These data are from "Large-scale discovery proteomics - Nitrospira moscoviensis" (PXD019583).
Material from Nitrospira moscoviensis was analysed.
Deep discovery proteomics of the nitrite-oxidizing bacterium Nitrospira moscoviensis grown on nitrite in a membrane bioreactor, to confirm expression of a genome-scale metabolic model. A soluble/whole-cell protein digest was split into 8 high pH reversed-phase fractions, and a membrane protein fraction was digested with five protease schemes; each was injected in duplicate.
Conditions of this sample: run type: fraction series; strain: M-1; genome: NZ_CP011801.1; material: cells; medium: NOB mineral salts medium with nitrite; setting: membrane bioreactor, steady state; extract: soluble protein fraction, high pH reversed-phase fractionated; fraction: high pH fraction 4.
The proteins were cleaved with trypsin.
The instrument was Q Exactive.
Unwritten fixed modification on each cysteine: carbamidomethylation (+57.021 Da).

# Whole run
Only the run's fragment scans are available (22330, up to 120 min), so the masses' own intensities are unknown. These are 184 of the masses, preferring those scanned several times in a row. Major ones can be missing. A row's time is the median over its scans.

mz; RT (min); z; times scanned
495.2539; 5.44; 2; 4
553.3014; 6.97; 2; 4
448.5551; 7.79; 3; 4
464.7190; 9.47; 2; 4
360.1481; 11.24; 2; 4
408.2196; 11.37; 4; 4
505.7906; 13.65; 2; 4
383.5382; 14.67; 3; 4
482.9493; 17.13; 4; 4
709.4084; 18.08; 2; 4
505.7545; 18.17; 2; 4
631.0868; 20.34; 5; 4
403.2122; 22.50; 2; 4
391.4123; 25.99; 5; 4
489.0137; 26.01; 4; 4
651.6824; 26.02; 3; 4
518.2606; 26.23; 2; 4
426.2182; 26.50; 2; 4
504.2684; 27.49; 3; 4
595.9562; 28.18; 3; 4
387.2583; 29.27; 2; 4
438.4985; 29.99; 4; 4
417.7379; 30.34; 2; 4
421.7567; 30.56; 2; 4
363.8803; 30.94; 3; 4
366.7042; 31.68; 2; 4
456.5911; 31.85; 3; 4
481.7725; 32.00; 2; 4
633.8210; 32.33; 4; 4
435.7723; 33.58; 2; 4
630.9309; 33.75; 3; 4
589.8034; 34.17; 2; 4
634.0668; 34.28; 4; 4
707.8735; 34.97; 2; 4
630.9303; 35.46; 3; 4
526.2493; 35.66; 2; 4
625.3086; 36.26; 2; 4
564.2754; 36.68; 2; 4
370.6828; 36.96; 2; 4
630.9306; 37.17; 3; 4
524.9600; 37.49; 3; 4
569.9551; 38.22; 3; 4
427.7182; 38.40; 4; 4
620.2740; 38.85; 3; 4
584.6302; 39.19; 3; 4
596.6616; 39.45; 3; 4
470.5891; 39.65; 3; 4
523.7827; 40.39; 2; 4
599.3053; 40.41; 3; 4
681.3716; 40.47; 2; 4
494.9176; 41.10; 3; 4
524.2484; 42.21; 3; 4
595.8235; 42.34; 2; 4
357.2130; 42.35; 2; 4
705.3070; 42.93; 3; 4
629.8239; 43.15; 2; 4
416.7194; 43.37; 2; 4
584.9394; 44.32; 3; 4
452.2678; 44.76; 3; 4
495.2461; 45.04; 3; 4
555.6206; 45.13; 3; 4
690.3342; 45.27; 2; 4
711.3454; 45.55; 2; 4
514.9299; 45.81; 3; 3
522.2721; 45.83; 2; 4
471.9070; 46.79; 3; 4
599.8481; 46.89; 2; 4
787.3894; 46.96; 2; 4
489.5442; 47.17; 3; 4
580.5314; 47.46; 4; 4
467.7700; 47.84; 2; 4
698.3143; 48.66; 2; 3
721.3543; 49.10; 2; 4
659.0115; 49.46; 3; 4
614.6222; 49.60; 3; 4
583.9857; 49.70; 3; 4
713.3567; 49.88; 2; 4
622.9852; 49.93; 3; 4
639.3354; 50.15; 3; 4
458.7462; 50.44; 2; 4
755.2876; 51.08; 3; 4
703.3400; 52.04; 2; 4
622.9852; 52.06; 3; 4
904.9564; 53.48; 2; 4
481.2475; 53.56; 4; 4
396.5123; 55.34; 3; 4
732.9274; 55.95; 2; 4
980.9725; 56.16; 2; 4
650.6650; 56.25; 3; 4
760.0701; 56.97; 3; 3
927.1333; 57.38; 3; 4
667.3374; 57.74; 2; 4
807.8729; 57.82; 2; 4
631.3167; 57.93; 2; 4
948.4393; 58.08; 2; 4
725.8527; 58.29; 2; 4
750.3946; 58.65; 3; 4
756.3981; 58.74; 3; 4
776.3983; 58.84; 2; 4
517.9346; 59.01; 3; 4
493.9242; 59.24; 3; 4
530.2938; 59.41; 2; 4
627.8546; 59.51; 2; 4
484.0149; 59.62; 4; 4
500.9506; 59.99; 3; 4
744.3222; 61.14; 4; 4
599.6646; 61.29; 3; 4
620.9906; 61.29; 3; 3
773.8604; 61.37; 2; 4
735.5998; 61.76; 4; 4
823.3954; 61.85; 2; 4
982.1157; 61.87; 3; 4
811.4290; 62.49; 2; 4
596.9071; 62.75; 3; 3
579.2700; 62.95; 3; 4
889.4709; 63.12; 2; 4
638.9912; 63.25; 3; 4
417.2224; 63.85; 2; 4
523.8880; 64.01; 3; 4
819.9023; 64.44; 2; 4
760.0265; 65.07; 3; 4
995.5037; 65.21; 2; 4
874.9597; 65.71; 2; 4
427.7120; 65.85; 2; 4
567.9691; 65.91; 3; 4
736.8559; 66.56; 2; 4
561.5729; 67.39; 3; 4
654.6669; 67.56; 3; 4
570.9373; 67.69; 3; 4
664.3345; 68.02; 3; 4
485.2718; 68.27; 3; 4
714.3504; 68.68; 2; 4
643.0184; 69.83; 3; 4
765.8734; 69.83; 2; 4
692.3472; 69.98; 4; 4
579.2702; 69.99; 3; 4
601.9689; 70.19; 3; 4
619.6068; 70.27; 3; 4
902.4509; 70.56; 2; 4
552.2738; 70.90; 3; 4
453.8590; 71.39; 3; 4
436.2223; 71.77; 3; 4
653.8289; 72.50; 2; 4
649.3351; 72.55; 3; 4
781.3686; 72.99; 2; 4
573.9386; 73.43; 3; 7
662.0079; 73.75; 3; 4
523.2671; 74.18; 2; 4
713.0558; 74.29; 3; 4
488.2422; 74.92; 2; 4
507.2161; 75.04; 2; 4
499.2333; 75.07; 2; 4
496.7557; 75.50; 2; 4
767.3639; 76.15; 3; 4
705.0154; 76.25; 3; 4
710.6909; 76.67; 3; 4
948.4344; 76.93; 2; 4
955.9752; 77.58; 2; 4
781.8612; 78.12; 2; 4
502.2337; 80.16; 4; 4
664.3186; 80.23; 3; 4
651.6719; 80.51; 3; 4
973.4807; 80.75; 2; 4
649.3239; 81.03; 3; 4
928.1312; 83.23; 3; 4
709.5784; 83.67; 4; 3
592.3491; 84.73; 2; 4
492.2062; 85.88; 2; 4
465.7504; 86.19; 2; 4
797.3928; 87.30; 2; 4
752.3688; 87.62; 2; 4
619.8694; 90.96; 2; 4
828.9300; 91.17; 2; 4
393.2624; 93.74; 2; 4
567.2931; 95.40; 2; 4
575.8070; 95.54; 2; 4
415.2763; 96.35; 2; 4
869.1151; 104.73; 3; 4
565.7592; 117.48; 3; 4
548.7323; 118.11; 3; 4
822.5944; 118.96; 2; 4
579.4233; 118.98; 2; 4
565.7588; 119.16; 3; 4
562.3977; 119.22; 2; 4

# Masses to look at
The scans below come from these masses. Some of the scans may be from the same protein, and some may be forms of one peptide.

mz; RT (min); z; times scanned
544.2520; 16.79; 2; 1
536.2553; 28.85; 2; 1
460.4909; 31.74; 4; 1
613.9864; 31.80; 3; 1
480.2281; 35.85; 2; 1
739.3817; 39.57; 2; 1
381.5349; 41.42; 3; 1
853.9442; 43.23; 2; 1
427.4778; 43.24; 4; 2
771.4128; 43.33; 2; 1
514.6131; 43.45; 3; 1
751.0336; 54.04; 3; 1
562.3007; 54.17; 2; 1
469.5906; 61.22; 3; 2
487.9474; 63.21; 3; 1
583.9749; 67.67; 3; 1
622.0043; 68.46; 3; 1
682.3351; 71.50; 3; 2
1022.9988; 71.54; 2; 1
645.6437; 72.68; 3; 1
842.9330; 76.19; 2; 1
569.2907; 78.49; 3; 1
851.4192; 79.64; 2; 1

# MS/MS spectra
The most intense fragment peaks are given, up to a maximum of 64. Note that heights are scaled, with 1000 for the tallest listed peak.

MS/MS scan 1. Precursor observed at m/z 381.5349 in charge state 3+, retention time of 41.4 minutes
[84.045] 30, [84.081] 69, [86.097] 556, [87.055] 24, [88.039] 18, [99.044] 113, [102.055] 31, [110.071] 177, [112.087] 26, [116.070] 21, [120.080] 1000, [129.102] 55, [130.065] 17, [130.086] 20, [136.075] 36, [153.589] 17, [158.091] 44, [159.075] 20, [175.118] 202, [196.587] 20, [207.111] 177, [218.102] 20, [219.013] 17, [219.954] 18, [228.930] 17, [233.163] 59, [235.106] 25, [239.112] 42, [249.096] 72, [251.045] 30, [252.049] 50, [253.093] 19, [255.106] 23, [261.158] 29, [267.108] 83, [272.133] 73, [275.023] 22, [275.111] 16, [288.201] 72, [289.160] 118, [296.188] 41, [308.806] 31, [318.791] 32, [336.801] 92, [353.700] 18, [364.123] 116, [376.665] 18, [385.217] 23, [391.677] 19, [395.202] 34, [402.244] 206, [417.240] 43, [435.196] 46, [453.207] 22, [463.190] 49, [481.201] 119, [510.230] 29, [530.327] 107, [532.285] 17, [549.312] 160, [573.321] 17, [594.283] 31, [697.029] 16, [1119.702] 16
Marked peaks:
120.080  imm(F)
86.097  imm(L/I)
402.244  y3
175.118  y1
110.071  imm(H)
549.312  y4
481.201  b4
289.160  y2
364.123  b3-H2O
267.108  b2
272.133  y2-NH3
249.096  b2-H2O
233.163  int(LF-CO)
463.190  b4-H2O
158.091  y1-NH3
239.112  a2
102.055  a1
594.283  b5
84.045  imm(E-H2O)
261.158  int(LF)
112.087  imm(R-NH3)
87.055  imm(N)
385.217  y3-NH3
453.207  a4
253.093  int(HD)
88.039  imm(D)
532.285  y4-NH3
Possible sequences:
* EHDVLFLNR 0.99

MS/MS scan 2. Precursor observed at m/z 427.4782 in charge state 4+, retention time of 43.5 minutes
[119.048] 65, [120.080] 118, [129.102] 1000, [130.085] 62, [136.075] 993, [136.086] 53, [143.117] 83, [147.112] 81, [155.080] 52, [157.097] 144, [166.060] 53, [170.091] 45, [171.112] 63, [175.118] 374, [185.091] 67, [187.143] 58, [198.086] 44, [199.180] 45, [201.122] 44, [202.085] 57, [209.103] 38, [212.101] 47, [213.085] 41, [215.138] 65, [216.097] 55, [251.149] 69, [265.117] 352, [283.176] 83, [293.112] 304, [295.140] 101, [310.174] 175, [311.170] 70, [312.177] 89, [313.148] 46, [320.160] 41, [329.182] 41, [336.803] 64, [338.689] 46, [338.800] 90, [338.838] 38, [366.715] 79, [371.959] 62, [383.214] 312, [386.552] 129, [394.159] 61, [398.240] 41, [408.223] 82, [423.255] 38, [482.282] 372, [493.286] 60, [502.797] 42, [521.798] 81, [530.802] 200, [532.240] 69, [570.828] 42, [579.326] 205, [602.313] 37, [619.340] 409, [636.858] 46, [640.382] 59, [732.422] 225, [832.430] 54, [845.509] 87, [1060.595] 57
Marked peaks:
129.102  a2
136.075  imm(Y)
619.340  y5
175.118  y1
482.282  y4
265.117  int(YE-CO)
383.214  y3
293.112  int(YE)
732.422  y6
579.326  y11++
530.802  y10++
310.174  y5++
157.097  b2
386.552  y11+++
312.177  y2
845.509  y7
143.117  int(VA-CO)
521.798  y10-H2O++
366.715  y6++
532.240  b5-H2O
251.149  int(LH)
215.138  int(TI)
171.112  int(VA)
394.159  int(YET)
493.286  y9-H2O++
187.143  int(TI-CO)
1060.595  y10
216.097  int(GGT)
155.080  int(PG)
212.101  int(PGG)
313.148  int(TPGG)
198.086  int(GGT-H2O)
329.182  int(GGTI)
320.160  b3
423.255  y7++
209.103  int(AH)
602.313  y5-NH3
Possible sequences:
* GVYETPGGTILHVAHR 0.99

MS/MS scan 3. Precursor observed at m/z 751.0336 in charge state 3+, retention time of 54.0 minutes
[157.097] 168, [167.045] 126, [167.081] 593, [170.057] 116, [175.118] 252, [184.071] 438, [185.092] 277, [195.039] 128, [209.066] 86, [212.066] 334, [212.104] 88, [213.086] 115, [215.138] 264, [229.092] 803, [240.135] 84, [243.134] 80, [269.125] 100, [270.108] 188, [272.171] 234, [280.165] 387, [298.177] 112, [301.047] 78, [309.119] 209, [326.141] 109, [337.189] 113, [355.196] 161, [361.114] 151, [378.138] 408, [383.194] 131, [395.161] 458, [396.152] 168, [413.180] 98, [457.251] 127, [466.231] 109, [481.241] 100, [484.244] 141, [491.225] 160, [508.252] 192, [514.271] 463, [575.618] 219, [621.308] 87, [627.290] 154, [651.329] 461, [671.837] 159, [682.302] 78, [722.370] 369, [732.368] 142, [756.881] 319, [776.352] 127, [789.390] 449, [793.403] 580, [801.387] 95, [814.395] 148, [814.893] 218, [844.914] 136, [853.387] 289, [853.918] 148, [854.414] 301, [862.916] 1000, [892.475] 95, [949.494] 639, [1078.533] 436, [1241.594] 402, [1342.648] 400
Marked peaks:
862.916  y17++
229.092  b2
949.494  y10
167.081  int(PS-H2O)
793.403  y8
514.271  y5
651.329  y6
395.161  b4-H2O
1078.533  y11
1241.594  y12
1342.648  y13
280.165  int(PSL-H2O)
722.370  y7
212.066  b2-NH3
756.881  y15++
854.414  y17-NH3++
185.092  int(PS)
215.138  int(LT)
175.118  y1
272.171  y2
814.893  y16++ M+1
309.119  b3-NH3
508.252  b5-H2O
270.108  int(PN(deam)G)
157.097  int(GV)
396.152  b4-NH3
671.837  y13++
853.918  y17-H2O++
814.395  y16++
383.194  int(LPN(deam)G)
457.251  y4
213.086  int(PN(deam))
298.177  int(PSL)
326.141  b3
413.180  b4
892.475  y9
212.104  int(NP)
621.308  y12++
Possible sequences:
* NNPSLPN(deam)GLTYEGVAAHGGQPR via the M+1 peak 0.90

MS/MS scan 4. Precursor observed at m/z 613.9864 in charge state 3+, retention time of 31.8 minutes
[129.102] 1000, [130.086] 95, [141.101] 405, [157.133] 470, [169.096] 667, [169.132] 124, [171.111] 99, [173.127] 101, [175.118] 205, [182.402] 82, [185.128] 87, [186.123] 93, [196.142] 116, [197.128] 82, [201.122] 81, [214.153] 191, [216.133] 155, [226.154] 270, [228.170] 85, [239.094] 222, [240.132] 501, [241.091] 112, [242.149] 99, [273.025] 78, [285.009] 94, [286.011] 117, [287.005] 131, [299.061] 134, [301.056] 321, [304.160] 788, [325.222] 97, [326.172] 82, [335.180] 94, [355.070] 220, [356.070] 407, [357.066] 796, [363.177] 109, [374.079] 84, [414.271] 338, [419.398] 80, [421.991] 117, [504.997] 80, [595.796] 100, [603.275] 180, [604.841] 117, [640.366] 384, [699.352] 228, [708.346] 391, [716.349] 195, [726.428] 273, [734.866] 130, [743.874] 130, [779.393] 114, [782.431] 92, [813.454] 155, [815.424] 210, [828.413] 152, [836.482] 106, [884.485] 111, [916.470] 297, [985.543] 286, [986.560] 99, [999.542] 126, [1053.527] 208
Marked peaks:
304.160  y2
240.132  int(PAA)
157.133  a2
708.346  y13++
916.470  y8
699.352  y13-H2O++
815.424  y7
1053.527  y9
175.118  y1
716.349  y6
603.275  y5
734.866  y14-H2O++
743.874  y14++
779.393  y15++
363.177  int(PGAH)
595.796  y10++
185.128  b2
Possible sequences:
* AIPAAPGAHHTVLSPDER via the M+1 peak 0.99

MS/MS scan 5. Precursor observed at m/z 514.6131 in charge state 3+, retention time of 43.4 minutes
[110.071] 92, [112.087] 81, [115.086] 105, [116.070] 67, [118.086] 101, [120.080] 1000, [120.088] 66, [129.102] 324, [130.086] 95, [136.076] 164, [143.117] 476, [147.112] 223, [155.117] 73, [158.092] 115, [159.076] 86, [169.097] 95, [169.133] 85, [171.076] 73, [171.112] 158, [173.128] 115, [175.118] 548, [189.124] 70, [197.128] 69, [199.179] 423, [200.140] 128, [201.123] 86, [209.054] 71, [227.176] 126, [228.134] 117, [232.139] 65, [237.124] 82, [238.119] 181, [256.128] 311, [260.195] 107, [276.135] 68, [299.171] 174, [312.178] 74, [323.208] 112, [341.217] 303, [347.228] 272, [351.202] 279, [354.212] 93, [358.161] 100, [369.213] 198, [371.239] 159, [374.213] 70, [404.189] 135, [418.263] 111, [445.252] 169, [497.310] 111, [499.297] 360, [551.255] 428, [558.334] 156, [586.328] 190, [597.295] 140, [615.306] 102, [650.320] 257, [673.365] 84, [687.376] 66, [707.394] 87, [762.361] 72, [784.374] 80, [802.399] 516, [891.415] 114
Marked peaks:
175.118  y1
802.399  y8
143.117  a2
499.297  y5
341.217  int(QVI)
586.328  y6
299.171  b3
371.239  y3
171.112  b2
158.092  y1-NH3
354.212  y3-NH3
112.087  imm(R-NH3)
687.376  y7
Possible sequences:
* AVQVISAADTSGAPVR 0.99
Further peaks fit a co-eluting peptide: KGQEATFEVFNDR, 3+, precursor 514.25. Ions: y3 404.189, y4 551.255, b6 615.306, y5 650.320, b8 891.415

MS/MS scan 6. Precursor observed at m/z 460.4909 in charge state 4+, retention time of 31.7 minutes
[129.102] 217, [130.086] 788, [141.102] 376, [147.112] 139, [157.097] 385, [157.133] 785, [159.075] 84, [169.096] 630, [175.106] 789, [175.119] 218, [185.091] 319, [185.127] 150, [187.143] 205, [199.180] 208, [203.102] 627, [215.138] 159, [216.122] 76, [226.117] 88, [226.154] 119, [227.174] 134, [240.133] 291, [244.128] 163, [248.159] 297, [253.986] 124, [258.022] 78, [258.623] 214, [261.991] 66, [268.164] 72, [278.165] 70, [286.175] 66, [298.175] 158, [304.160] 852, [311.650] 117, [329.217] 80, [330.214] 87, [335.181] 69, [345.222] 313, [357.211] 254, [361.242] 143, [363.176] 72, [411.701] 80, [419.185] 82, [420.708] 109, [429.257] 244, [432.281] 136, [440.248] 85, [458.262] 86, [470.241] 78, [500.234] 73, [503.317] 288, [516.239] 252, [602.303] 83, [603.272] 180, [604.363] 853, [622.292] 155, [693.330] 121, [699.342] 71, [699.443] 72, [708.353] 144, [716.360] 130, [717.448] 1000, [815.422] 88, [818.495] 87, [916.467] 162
Marked peaks:
304.160  y2
157.133  a2
240.133  int(PAA)
516.239  y4
175.119  y1
258.623  y4++
603.272  y5
916.467  y8
298.175  int(LSP)
185.127  b2
708.353  y13++
716.360  y6
815.422  y7
226.117  int(APG)
419.185  y3
500.234  int(PGAHH)
363.176  int(PGAH)
Possible sequences:
* AIPAAPGAHHTVLSPDER 0.99

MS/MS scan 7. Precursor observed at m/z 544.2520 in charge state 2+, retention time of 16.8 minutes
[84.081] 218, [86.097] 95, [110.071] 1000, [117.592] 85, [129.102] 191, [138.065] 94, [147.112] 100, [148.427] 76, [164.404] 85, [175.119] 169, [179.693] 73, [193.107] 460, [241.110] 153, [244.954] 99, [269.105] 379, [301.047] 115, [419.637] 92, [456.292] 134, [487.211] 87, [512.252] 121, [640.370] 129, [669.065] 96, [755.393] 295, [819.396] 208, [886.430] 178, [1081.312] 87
Marked peaks:
110.071  imm(H)
269.105  b2
819.396  y7
175.119  y1
241.110  a2
456.292  y4
512.252  p-CH4SO++
86.097  imm(L/I)
Possible sequences:
* HMDM(ox)TPALR 0.90

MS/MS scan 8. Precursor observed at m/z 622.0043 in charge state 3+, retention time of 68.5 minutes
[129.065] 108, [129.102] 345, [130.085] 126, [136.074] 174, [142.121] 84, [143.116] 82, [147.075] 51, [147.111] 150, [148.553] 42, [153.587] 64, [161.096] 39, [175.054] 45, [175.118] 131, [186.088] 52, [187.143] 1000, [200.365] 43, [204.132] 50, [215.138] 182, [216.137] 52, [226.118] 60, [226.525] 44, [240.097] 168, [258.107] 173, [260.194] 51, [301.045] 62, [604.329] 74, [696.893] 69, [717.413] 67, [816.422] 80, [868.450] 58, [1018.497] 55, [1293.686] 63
Marked peaks:
187.143  a2
129.102  y1-H2O
215.138  b2
136.074  imm(Y)
258.107  int(EQ)
240.097  int(EQ-H2O)
147.111  y1
130.085  y1-NH3
816.422  y14-H2O++
604.329  y5
696.893  y12++
717.413  y6
1293.686  y11
260.194  y2
Possible sequences:
* TIEQVGLDKYLSEQIK 0.90

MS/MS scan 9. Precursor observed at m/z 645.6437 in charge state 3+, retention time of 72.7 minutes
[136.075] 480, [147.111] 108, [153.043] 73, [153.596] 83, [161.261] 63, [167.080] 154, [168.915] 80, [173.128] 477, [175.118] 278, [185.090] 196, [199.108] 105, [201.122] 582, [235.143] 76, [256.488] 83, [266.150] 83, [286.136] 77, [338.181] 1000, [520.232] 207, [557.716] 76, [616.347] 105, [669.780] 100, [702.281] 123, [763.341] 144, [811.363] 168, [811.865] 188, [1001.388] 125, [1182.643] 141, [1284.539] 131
Marked peaks:
338.181  y2
201.122  b2
136.075  imm(Y)
173.128  a2
175.118  y1
520.232  y7++
185.090  int(PS)
811.865  y13++ M+1
811.363  y13++
167.080  int(PS-H2O)
669.780  y10++
Possible sequences:
* SLLPSVPSDWRDEDYR 0.90

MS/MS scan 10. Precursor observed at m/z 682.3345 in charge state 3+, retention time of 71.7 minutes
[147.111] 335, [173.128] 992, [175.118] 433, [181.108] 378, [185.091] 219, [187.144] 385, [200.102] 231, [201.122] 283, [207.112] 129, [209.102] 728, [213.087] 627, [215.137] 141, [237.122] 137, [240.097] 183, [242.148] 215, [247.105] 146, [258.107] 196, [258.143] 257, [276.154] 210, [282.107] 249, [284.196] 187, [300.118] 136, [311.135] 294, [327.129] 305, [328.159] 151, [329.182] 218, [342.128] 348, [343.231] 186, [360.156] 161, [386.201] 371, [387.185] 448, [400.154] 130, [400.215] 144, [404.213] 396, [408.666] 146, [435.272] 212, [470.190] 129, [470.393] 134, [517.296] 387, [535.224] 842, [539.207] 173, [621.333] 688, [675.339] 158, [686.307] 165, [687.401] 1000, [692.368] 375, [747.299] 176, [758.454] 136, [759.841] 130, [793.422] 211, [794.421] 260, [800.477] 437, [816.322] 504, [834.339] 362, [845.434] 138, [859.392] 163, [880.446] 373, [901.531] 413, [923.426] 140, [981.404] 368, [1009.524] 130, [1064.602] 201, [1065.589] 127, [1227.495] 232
Marked peaks:
687.401  y6
535.224  b5
209.102  b2
213.087  int(PD)
816.322  b8-H2O
387.185  y3-NH3
800.477  y7
901.531  y8
404.213  y3
517.296  y4
187.144  int(TL-CO)
181.108  a2
386.201  y3-H2O
981.404  b9
834.339  b8
147.111  y1
327.129  int(PDN)
311.135  int(FY)
258.143  y2-H2O
282.107  int(PDS-H2O)
1227.495  b11-H2O
185.091  int(PD-CO)
242.148  int(IQ)
276.154  y2
1064.602  y9
258.107  int(QE)
284.196  int(LGL)
240.097  int(QE-H2O)
747.299  b7
539.207  int(PDNPD)
408.666  b8-H2O++
215.137  int(TL)
300.118  int(PDS)
Possible sequences:
* HAPDNPDSFYTLGLIQEK 0.99

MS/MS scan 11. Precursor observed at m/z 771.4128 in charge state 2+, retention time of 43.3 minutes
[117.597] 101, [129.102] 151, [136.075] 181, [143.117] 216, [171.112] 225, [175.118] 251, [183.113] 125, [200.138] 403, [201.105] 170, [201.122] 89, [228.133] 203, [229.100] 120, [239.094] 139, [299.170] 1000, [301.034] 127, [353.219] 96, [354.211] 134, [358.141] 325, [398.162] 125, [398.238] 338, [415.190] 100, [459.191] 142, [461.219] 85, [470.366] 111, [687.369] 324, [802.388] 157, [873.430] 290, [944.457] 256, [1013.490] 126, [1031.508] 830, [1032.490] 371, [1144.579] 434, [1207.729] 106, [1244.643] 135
The same neutral mass as scan 5, in a different charge state and at about the same time. The peaks in common include that scan's b2, b3, y1 and y7.
Marked peaks:
299.170  b3
1031.508  y11
1144.579  y12
200.138  int(VQ-CO)
398.238  b4
687.369  y7
873.430  y9
175.118  y1
171.112  b2
143.117  a2
228.133  int(VQ)
354.211  y3-NH3
1013.490  y11-H2O
183.113  int(IS-H2O)
201.122  int(IS)
Possible sequences:
* AVQVISAADTSGAPVR 0.90

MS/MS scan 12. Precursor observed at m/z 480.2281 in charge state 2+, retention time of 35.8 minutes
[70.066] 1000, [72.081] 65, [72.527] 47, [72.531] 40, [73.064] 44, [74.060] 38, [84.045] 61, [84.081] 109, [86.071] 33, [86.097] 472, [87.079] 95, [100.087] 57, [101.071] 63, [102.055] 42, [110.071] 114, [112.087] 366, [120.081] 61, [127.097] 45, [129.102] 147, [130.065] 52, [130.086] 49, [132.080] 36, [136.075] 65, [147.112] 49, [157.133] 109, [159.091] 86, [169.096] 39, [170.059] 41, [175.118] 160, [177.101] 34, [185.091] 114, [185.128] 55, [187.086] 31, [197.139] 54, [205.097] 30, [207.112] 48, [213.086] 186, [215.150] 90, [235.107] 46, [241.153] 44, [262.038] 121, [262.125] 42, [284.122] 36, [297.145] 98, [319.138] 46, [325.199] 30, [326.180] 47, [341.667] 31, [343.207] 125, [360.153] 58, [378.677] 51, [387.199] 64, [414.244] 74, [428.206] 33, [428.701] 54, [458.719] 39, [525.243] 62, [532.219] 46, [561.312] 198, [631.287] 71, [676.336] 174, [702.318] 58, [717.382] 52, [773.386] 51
Marked peaks: nothing assigned
Possible sequences: unassigned

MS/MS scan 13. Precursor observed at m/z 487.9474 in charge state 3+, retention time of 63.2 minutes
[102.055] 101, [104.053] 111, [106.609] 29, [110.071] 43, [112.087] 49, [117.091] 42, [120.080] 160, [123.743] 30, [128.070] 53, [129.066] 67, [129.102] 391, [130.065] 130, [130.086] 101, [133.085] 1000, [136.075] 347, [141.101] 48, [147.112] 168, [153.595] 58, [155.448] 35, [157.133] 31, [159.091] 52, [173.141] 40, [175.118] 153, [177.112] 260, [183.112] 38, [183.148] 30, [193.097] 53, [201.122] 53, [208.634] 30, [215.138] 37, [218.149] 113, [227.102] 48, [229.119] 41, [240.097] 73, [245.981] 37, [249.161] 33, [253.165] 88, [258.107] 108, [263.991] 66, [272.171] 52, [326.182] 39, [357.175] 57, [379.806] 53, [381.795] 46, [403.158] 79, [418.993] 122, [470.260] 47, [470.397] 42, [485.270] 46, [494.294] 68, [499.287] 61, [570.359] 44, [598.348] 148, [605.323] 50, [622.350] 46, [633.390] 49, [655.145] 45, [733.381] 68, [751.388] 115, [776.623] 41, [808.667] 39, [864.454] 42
Marked peaks:
129.102  y1-H2O
136.075  imm(Y)
177.112  b4-NH3++
147.112  y1
598.348  b6
751.388  y6
218.149  y2
258.107  int(AGE)
130.086  y1-NH3
102.055  imm(E)
240.097  int(AGE-H2O)
733.381  y6-H2O
494.294  y4
499.287  b5
357.175  int(AGEV)
201.122  y2-NH3
605.323  y5-NH3
470.260  int(VIEQ)
622.350  y5
570.359  a6
Possible sequences:
* LKAGEVIEQYLAK 0.99

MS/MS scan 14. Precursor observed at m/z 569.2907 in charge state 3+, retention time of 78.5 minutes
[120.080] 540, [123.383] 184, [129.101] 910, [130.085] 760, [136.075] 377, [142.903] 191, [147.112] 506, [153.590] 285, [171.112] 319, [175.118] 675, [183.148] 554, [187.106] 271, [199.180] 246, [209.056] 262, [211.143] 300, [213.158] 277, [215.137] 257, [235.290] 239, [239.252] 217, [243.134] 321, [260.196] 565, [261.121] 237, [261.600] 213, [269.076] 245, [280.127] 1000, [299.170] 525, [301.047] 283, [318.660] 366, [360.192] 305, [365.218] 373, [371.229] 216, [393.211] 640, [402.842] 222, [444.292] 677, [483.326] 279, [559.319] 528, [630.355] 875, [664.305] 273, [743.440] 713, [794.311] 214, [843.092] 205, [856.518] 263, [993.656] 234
Marked peaks: nothing assigned
Possible sequences: none found

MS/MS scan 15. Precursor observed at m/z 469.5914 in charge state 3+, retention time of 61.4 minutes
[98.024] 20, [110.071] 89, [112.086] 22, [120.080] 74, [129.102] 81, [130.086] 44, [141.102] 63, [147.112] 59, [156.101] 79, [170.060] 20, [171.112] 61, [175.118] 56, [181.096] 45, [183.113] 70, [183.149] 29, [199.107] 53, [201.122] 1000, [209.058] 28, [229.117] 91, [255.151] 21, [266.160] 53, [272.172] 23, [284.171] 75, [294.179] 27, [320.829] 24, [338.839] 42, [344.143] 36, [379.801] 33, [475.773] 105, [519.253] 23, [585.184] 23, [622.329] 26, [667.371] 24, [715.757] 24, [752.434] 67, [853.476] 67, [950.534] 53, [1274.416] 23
Marked peaks:
201.122  a2
475.773  y8++
229.117  b2
110.071  imm(H)
129.102  y1-H2O
284.171  y2
853.476  y7
752.434  y6
171.112  int(PT-CO)
147.112  y1
199.107  int(PT)
950.534  y8
266.160  y2-H2O
181.096  int(PT-H2O)
130.086  y1-NH3
344.143  b3
622.329  y5-NH3
667.371  int(PTLQNI)
Possible sequences:
* DIDLPTLQNIHK 0.99

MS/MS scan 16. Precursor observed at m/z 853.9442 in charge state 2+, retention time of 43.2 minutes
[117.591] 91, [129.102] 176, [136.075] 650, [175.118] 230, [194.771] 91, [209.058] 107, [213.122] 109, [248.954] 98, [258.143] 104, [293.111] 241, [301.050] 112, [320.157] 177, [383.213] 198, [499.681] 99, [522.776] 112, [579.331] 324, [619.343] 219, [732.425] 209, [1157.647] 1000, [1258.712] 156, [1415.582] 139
The same neutral mass as scan 2, in a different charge state and at about the same time. Shared peaks include that scan's b3, y1, y3, y5, y6 and y11++.
Marked peaks:
1157.647  y11
136.075  imm(Y)
579.331  y11++
293.111  int(YE)
175.118  y1
619.343  y5
732.425  y6
383.213  y3
320.157  b3
129.102  a2
1258.712  y12
Possible sequences:
* GVYETPGGTILHVAHR 0.90

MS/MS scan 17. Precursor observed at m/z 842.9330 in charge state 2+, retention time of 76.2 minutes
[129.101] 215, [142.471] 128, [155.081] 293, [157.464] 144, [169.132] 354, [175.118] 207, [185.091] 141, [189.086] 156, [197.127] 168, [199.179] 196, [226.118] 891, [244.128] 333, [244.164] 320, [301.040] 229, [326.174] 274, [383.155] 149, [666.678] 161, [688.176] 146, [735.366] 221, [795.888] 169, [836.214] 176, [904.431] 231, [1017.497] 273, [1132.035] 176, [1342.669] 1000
Marked peaks:
1342.669  y13
226.118  b3-H2O
169.132  int(VP-CO)
244.128  b3
155.081  b2-H2O
1017.497  y10
904.431  y9
175.118  y1
197.127  int(VP)
Possible sequences:
* ATAVPVEIAEAACAVGR 0.90

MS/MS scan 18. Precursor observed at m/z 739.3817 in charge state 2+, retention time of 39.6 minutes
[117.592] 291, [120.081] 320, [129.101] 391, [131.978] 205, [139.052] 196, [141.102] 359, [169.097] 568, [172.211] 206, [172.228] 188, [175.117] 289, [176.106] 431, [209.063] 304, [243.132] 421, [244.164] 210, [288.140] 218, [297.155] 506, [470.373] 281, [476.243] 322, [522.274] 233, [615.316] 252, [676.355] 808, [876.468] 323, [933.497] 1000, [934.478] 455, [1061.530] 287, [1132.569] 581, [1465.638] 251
Marked peaks:
933.497  y9
676.355  y6
1132.569  y11
297.155  int(PAQ)
876.468  y8
476.243  y4
120.081  imm(F)
175.117  y1
615.316  y12++
522.274  y10-H2O++
Possible sequences:
* FTPAQGTVTVTAER 0.90

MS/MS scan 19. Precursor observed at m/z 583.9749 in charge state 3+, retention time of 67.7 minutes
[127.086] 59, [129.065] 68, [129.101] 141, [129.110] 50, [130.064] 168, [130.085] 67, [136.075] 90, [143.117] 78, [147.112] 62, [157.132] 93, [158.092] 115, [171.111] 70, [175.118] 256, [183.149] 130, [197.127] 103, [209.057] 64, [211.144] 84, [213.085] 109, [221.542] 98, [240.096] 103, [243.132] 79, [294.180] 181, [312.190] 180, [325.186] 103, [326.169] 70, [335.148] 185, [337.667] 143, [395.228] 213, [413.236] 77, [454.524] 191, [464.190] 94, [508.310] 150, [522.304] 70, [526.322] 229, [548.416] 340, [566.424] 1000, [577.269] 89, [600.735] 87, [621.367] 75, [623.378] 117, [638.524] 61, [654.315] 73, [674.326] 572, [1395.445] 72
Marked peaks:
674.326  y5
175.118  y1
526.322  b5
395.228  b4-H2O
335.148  y2
294.180  b3-H2O
312.190  b3
508.310  b5-H2O
337.667  y5++
183.149  int(PL-CO)
623.378  b6
158.092  y1-NH3
197.127  int(PV)
464.190  y3
577.269  y4
211.144  int(PL)
243.132  int(LE)
413.236  b4
171.111  a2
326.169  int(PVE)
Possible sequences:
* TPLTIPPVEQPLECR 0.99

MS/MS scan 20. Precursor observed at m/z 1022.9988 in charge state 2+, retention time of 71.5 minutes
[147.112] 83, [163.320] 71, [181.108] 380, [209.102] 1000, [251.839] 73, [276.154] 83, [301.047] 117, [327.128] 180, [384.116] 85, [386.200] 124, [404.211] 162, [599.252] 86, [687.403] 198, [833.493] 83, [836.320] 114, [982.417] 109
Same neutral mass as scan 10, at another charge and at about the same time. Shared peaks include scan 10's b2, y1, y2, y3 and y6.
Marked peaks:
209.102  b2
181.108  a2
687.403  y6
327.128  int(PDN)
404.211  y3
386.200  y3-H2O
147.112  y1
276.154  y2
Possible sequences:
* HAPDNPDSFYTLGLIQEK 0.90

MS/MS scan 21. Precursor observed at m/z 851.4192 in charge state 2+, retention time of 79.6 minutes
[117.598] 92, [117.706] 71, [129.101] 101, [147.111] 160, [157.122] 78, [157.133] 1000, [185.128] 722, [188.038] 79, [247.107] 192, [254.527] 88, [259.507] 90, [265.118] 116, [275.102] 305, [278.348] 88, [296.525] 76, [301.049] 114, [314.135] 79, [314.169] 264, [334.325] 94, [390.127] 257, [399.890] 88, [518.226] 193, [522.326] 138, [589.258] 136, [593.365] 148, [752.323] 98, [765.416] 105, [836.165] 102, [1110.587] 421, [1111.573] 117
Marked peaks:
157.133  a2
185.128  b2
1110.587  y10
314.169  b3
518.226  int(PTFGD)
147.111  y1
593.365  y5
522.326  y4
589.258  int(PTFGDA)
765.416  y7
129.101  y1-H2O
314.135  int(DPT)
Possible sequences:
* AIEYDPTFGDAYVLK 0.99

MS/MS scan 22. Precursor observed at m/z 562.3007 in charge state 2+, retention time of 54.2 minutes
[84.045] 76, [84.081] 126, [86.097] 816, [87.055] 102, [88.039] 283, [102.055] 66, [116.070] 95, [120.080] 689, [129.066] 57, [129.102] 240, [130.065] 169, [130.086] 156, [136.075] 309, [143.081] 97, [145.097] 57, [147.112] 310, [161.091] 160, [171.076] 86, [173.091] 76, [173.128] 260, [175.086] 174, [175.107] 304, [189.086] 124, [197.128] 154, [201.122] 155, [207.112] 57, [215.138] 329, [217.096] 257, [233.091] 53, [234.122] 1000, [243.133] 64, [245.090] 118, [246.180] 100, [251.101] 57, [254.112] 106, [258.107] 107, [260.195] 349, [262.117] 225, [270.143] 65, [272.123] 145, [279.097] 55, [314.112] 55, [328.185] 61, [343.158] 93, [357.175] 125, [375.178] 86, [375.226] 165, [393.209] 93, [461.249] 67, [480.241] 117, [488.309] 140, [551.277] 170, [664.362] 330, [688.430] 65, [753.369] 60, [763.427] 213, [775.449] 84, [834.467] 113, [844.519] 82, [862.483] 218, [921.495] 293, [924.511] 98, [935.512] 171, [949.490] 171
Marked peaks:
234.122  a2
86.097  imm(L/I)
120.080  imm(F)
260.195  y2
147.112  y1
88.039  imm(D)
129.102  y1-H2O
262.117  b2
862.483  y8
375.226  y3
130.086  y1-NH3
488.309  y4
84.081  imm(K-NH3)
245.090  b2-NH3
87.055  a1
775.449  y7
688.430  y6
328.185  int(VID)
Possible sequences:
* NFSSTVIDLK 0.99

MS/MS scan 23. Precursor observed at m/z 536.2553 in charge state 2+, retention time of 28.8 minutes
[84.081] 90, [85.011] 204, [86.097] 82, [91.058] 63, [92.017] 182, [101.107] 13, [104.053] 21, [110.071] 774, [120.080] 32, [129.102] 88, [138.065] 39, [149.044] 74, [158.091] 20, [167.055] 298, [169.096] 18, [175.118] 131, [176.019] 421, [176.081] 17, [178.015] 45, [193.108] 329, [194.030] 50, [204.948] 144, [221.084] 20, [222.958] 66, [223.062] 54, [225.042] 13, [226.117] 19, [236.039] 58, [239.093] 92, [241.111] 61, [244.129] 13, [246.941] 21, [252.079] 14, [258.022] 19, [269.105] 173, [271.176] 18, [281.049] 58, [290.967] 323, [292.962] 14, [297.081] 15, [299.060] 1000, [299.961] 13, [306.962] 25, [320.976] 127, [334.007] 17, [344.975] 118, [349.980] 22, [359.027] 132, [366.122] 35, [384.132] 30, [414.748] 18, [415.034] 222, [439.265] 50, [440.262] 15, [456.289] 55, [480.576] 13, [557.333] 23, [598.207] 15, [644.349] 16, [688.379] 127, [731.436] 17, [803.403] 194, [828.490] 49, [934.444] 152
Relative to scan 7, this peptide measures about 15.99 Da lighter. Recurring here: that scan's b2, y1 and y4. Shifted by that mass: that scan's y7 to 803.403.
Marked peaks:
110.071  imm(H)
803.403  y7
269.105  b2
934.444  y8
175.118  y1
688.379  y6
86.097  imm(L/I)
241.111  a2
456.289  y4
439.265  y4-NH3
366.122  b3-H2O
384.132  b3
557.333  y5
104.053  imm(M)
158.091  y1-NH3
271.176  y2-NH3
598.207  b5-H2O
Possible sequences:
* HMDMTPALR 0.99

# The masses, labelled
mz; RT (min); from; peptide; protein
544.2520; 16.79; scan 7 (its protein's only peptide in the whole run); HMDM(ox)TPALR; Ribosome hibernation promoting factor (A0A0K2GAN6) (rests on one peptide)
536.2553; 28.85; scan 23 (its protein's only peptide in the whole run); HMDMTPALR; Ribosome hibernation promoting factor (A0A0K2GAN6) (rests on one peptide)
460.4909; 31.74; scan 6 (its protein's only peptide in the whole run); AIPAAPGAHHTVLSPDER; YncE family protein (A0A0K2GCH2) (rests on one peptide)
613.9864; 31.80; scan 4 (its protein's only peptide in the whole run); AIPAAPGAHHTVLSPDER via the M+1 peak; YncE family protein (A0A0K2GCH2) (rests on one peptide)
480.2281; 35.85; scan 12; not assigned; -
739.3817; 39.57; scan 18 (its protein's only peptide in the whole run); FTPAQGTVTVTAER; histidine kinase (A0A0K2GEB0) (rests on one peptide)
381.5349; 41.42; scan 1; EHDVLFLNR; DUF262 domain-containing protein (A0A0K2GFJ8)
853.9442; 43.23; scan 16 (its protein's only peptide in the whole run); GVYETPGGTILHVAHR; argG (rests on one peptide)
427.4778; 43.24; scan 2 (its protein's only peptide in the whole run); GVYETPGGTILHVAHR; argG (rests on one peptide)
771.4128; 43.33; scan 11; AVQVISAADTSGAPVR; Peptidase C14 caspase domain-containing protein (A0A0K2GFF4)
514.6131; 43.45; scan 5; AVQVISAADTSGAPVR; Peptidase C14 caspase domain-containing protein (A0A0K2GFF4)
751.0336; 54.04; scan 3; NNPSLPN(deam)GLTYEGVAAHGGQPR via the M+1 peak; Indoleamine 2,3-dioxygenase (A0A0K2G855)
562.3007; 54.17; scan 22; NFSSTVIDLK; secG
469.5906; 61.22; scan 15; DIDLPTLQNIHK; GGPS
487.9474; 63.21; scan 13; LKAGEVIEQYLAK; DUF262 domain-containing protein (A0A0K2GFJ8)
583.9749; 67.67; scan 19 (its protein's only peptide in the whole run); TPLTIPPVEQPLECR; Uncharacterized protein (A0A0K2GCY4) (rests on one peptide)
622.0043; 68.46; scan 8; TIEQVGLDKYLSEQIK; bfrA
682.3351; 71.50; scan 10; HAPDNPDSFYTLGLIQEK; Peptidase C14 caspase domain-containing protein (A0A0K2GFF4)
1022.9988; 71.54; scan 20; HAPDNPDSFYTLGLIQEK; Peptidase C14 caspase domain-containing protein (A0A0K2GFF4)
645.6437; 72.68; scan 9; SLLPSVPSDWRDEDYR; Indoleamine 2,3-dioxygenase (A0A0K2G855)
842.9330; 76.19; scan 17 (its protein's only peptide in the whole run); ATAVPVEIAEAACAVGR; Formimidoyltransferase-cyclodeaminase (A0A0K2GIX2) (rests on one peptide)
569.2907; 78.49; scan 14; not assigned; -
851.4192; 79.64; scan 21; AIEYDPTFGDAYVLK; Peptidase C14 caspase domain-containing protein (A0A0K2GFF4)

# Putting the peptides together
- Scans 1 and 13: 2 peptides of DUF262 domain-containing protein (NITMOv2_3340, A0A0K2GFJ8). These scans cover residues 427-439 and 566-574 of its 731 residues.
- Scans 3 and 9: 2 peptides of Indoleamine 2,3-dioxygenase (NITMOv2_0702, A0A0K2G855). These scans cover residues 62-77 and 238-259 of its 402 residues.
- Scans 5, 10, 11, 20 and 21: 3 peptides of Peptidase C14 caspase domain-containing protein (NITMOv2_3180, A0A0K2GFF4). These scans cover residues 199-214, 328-342 and 366-383 of its 457 residues.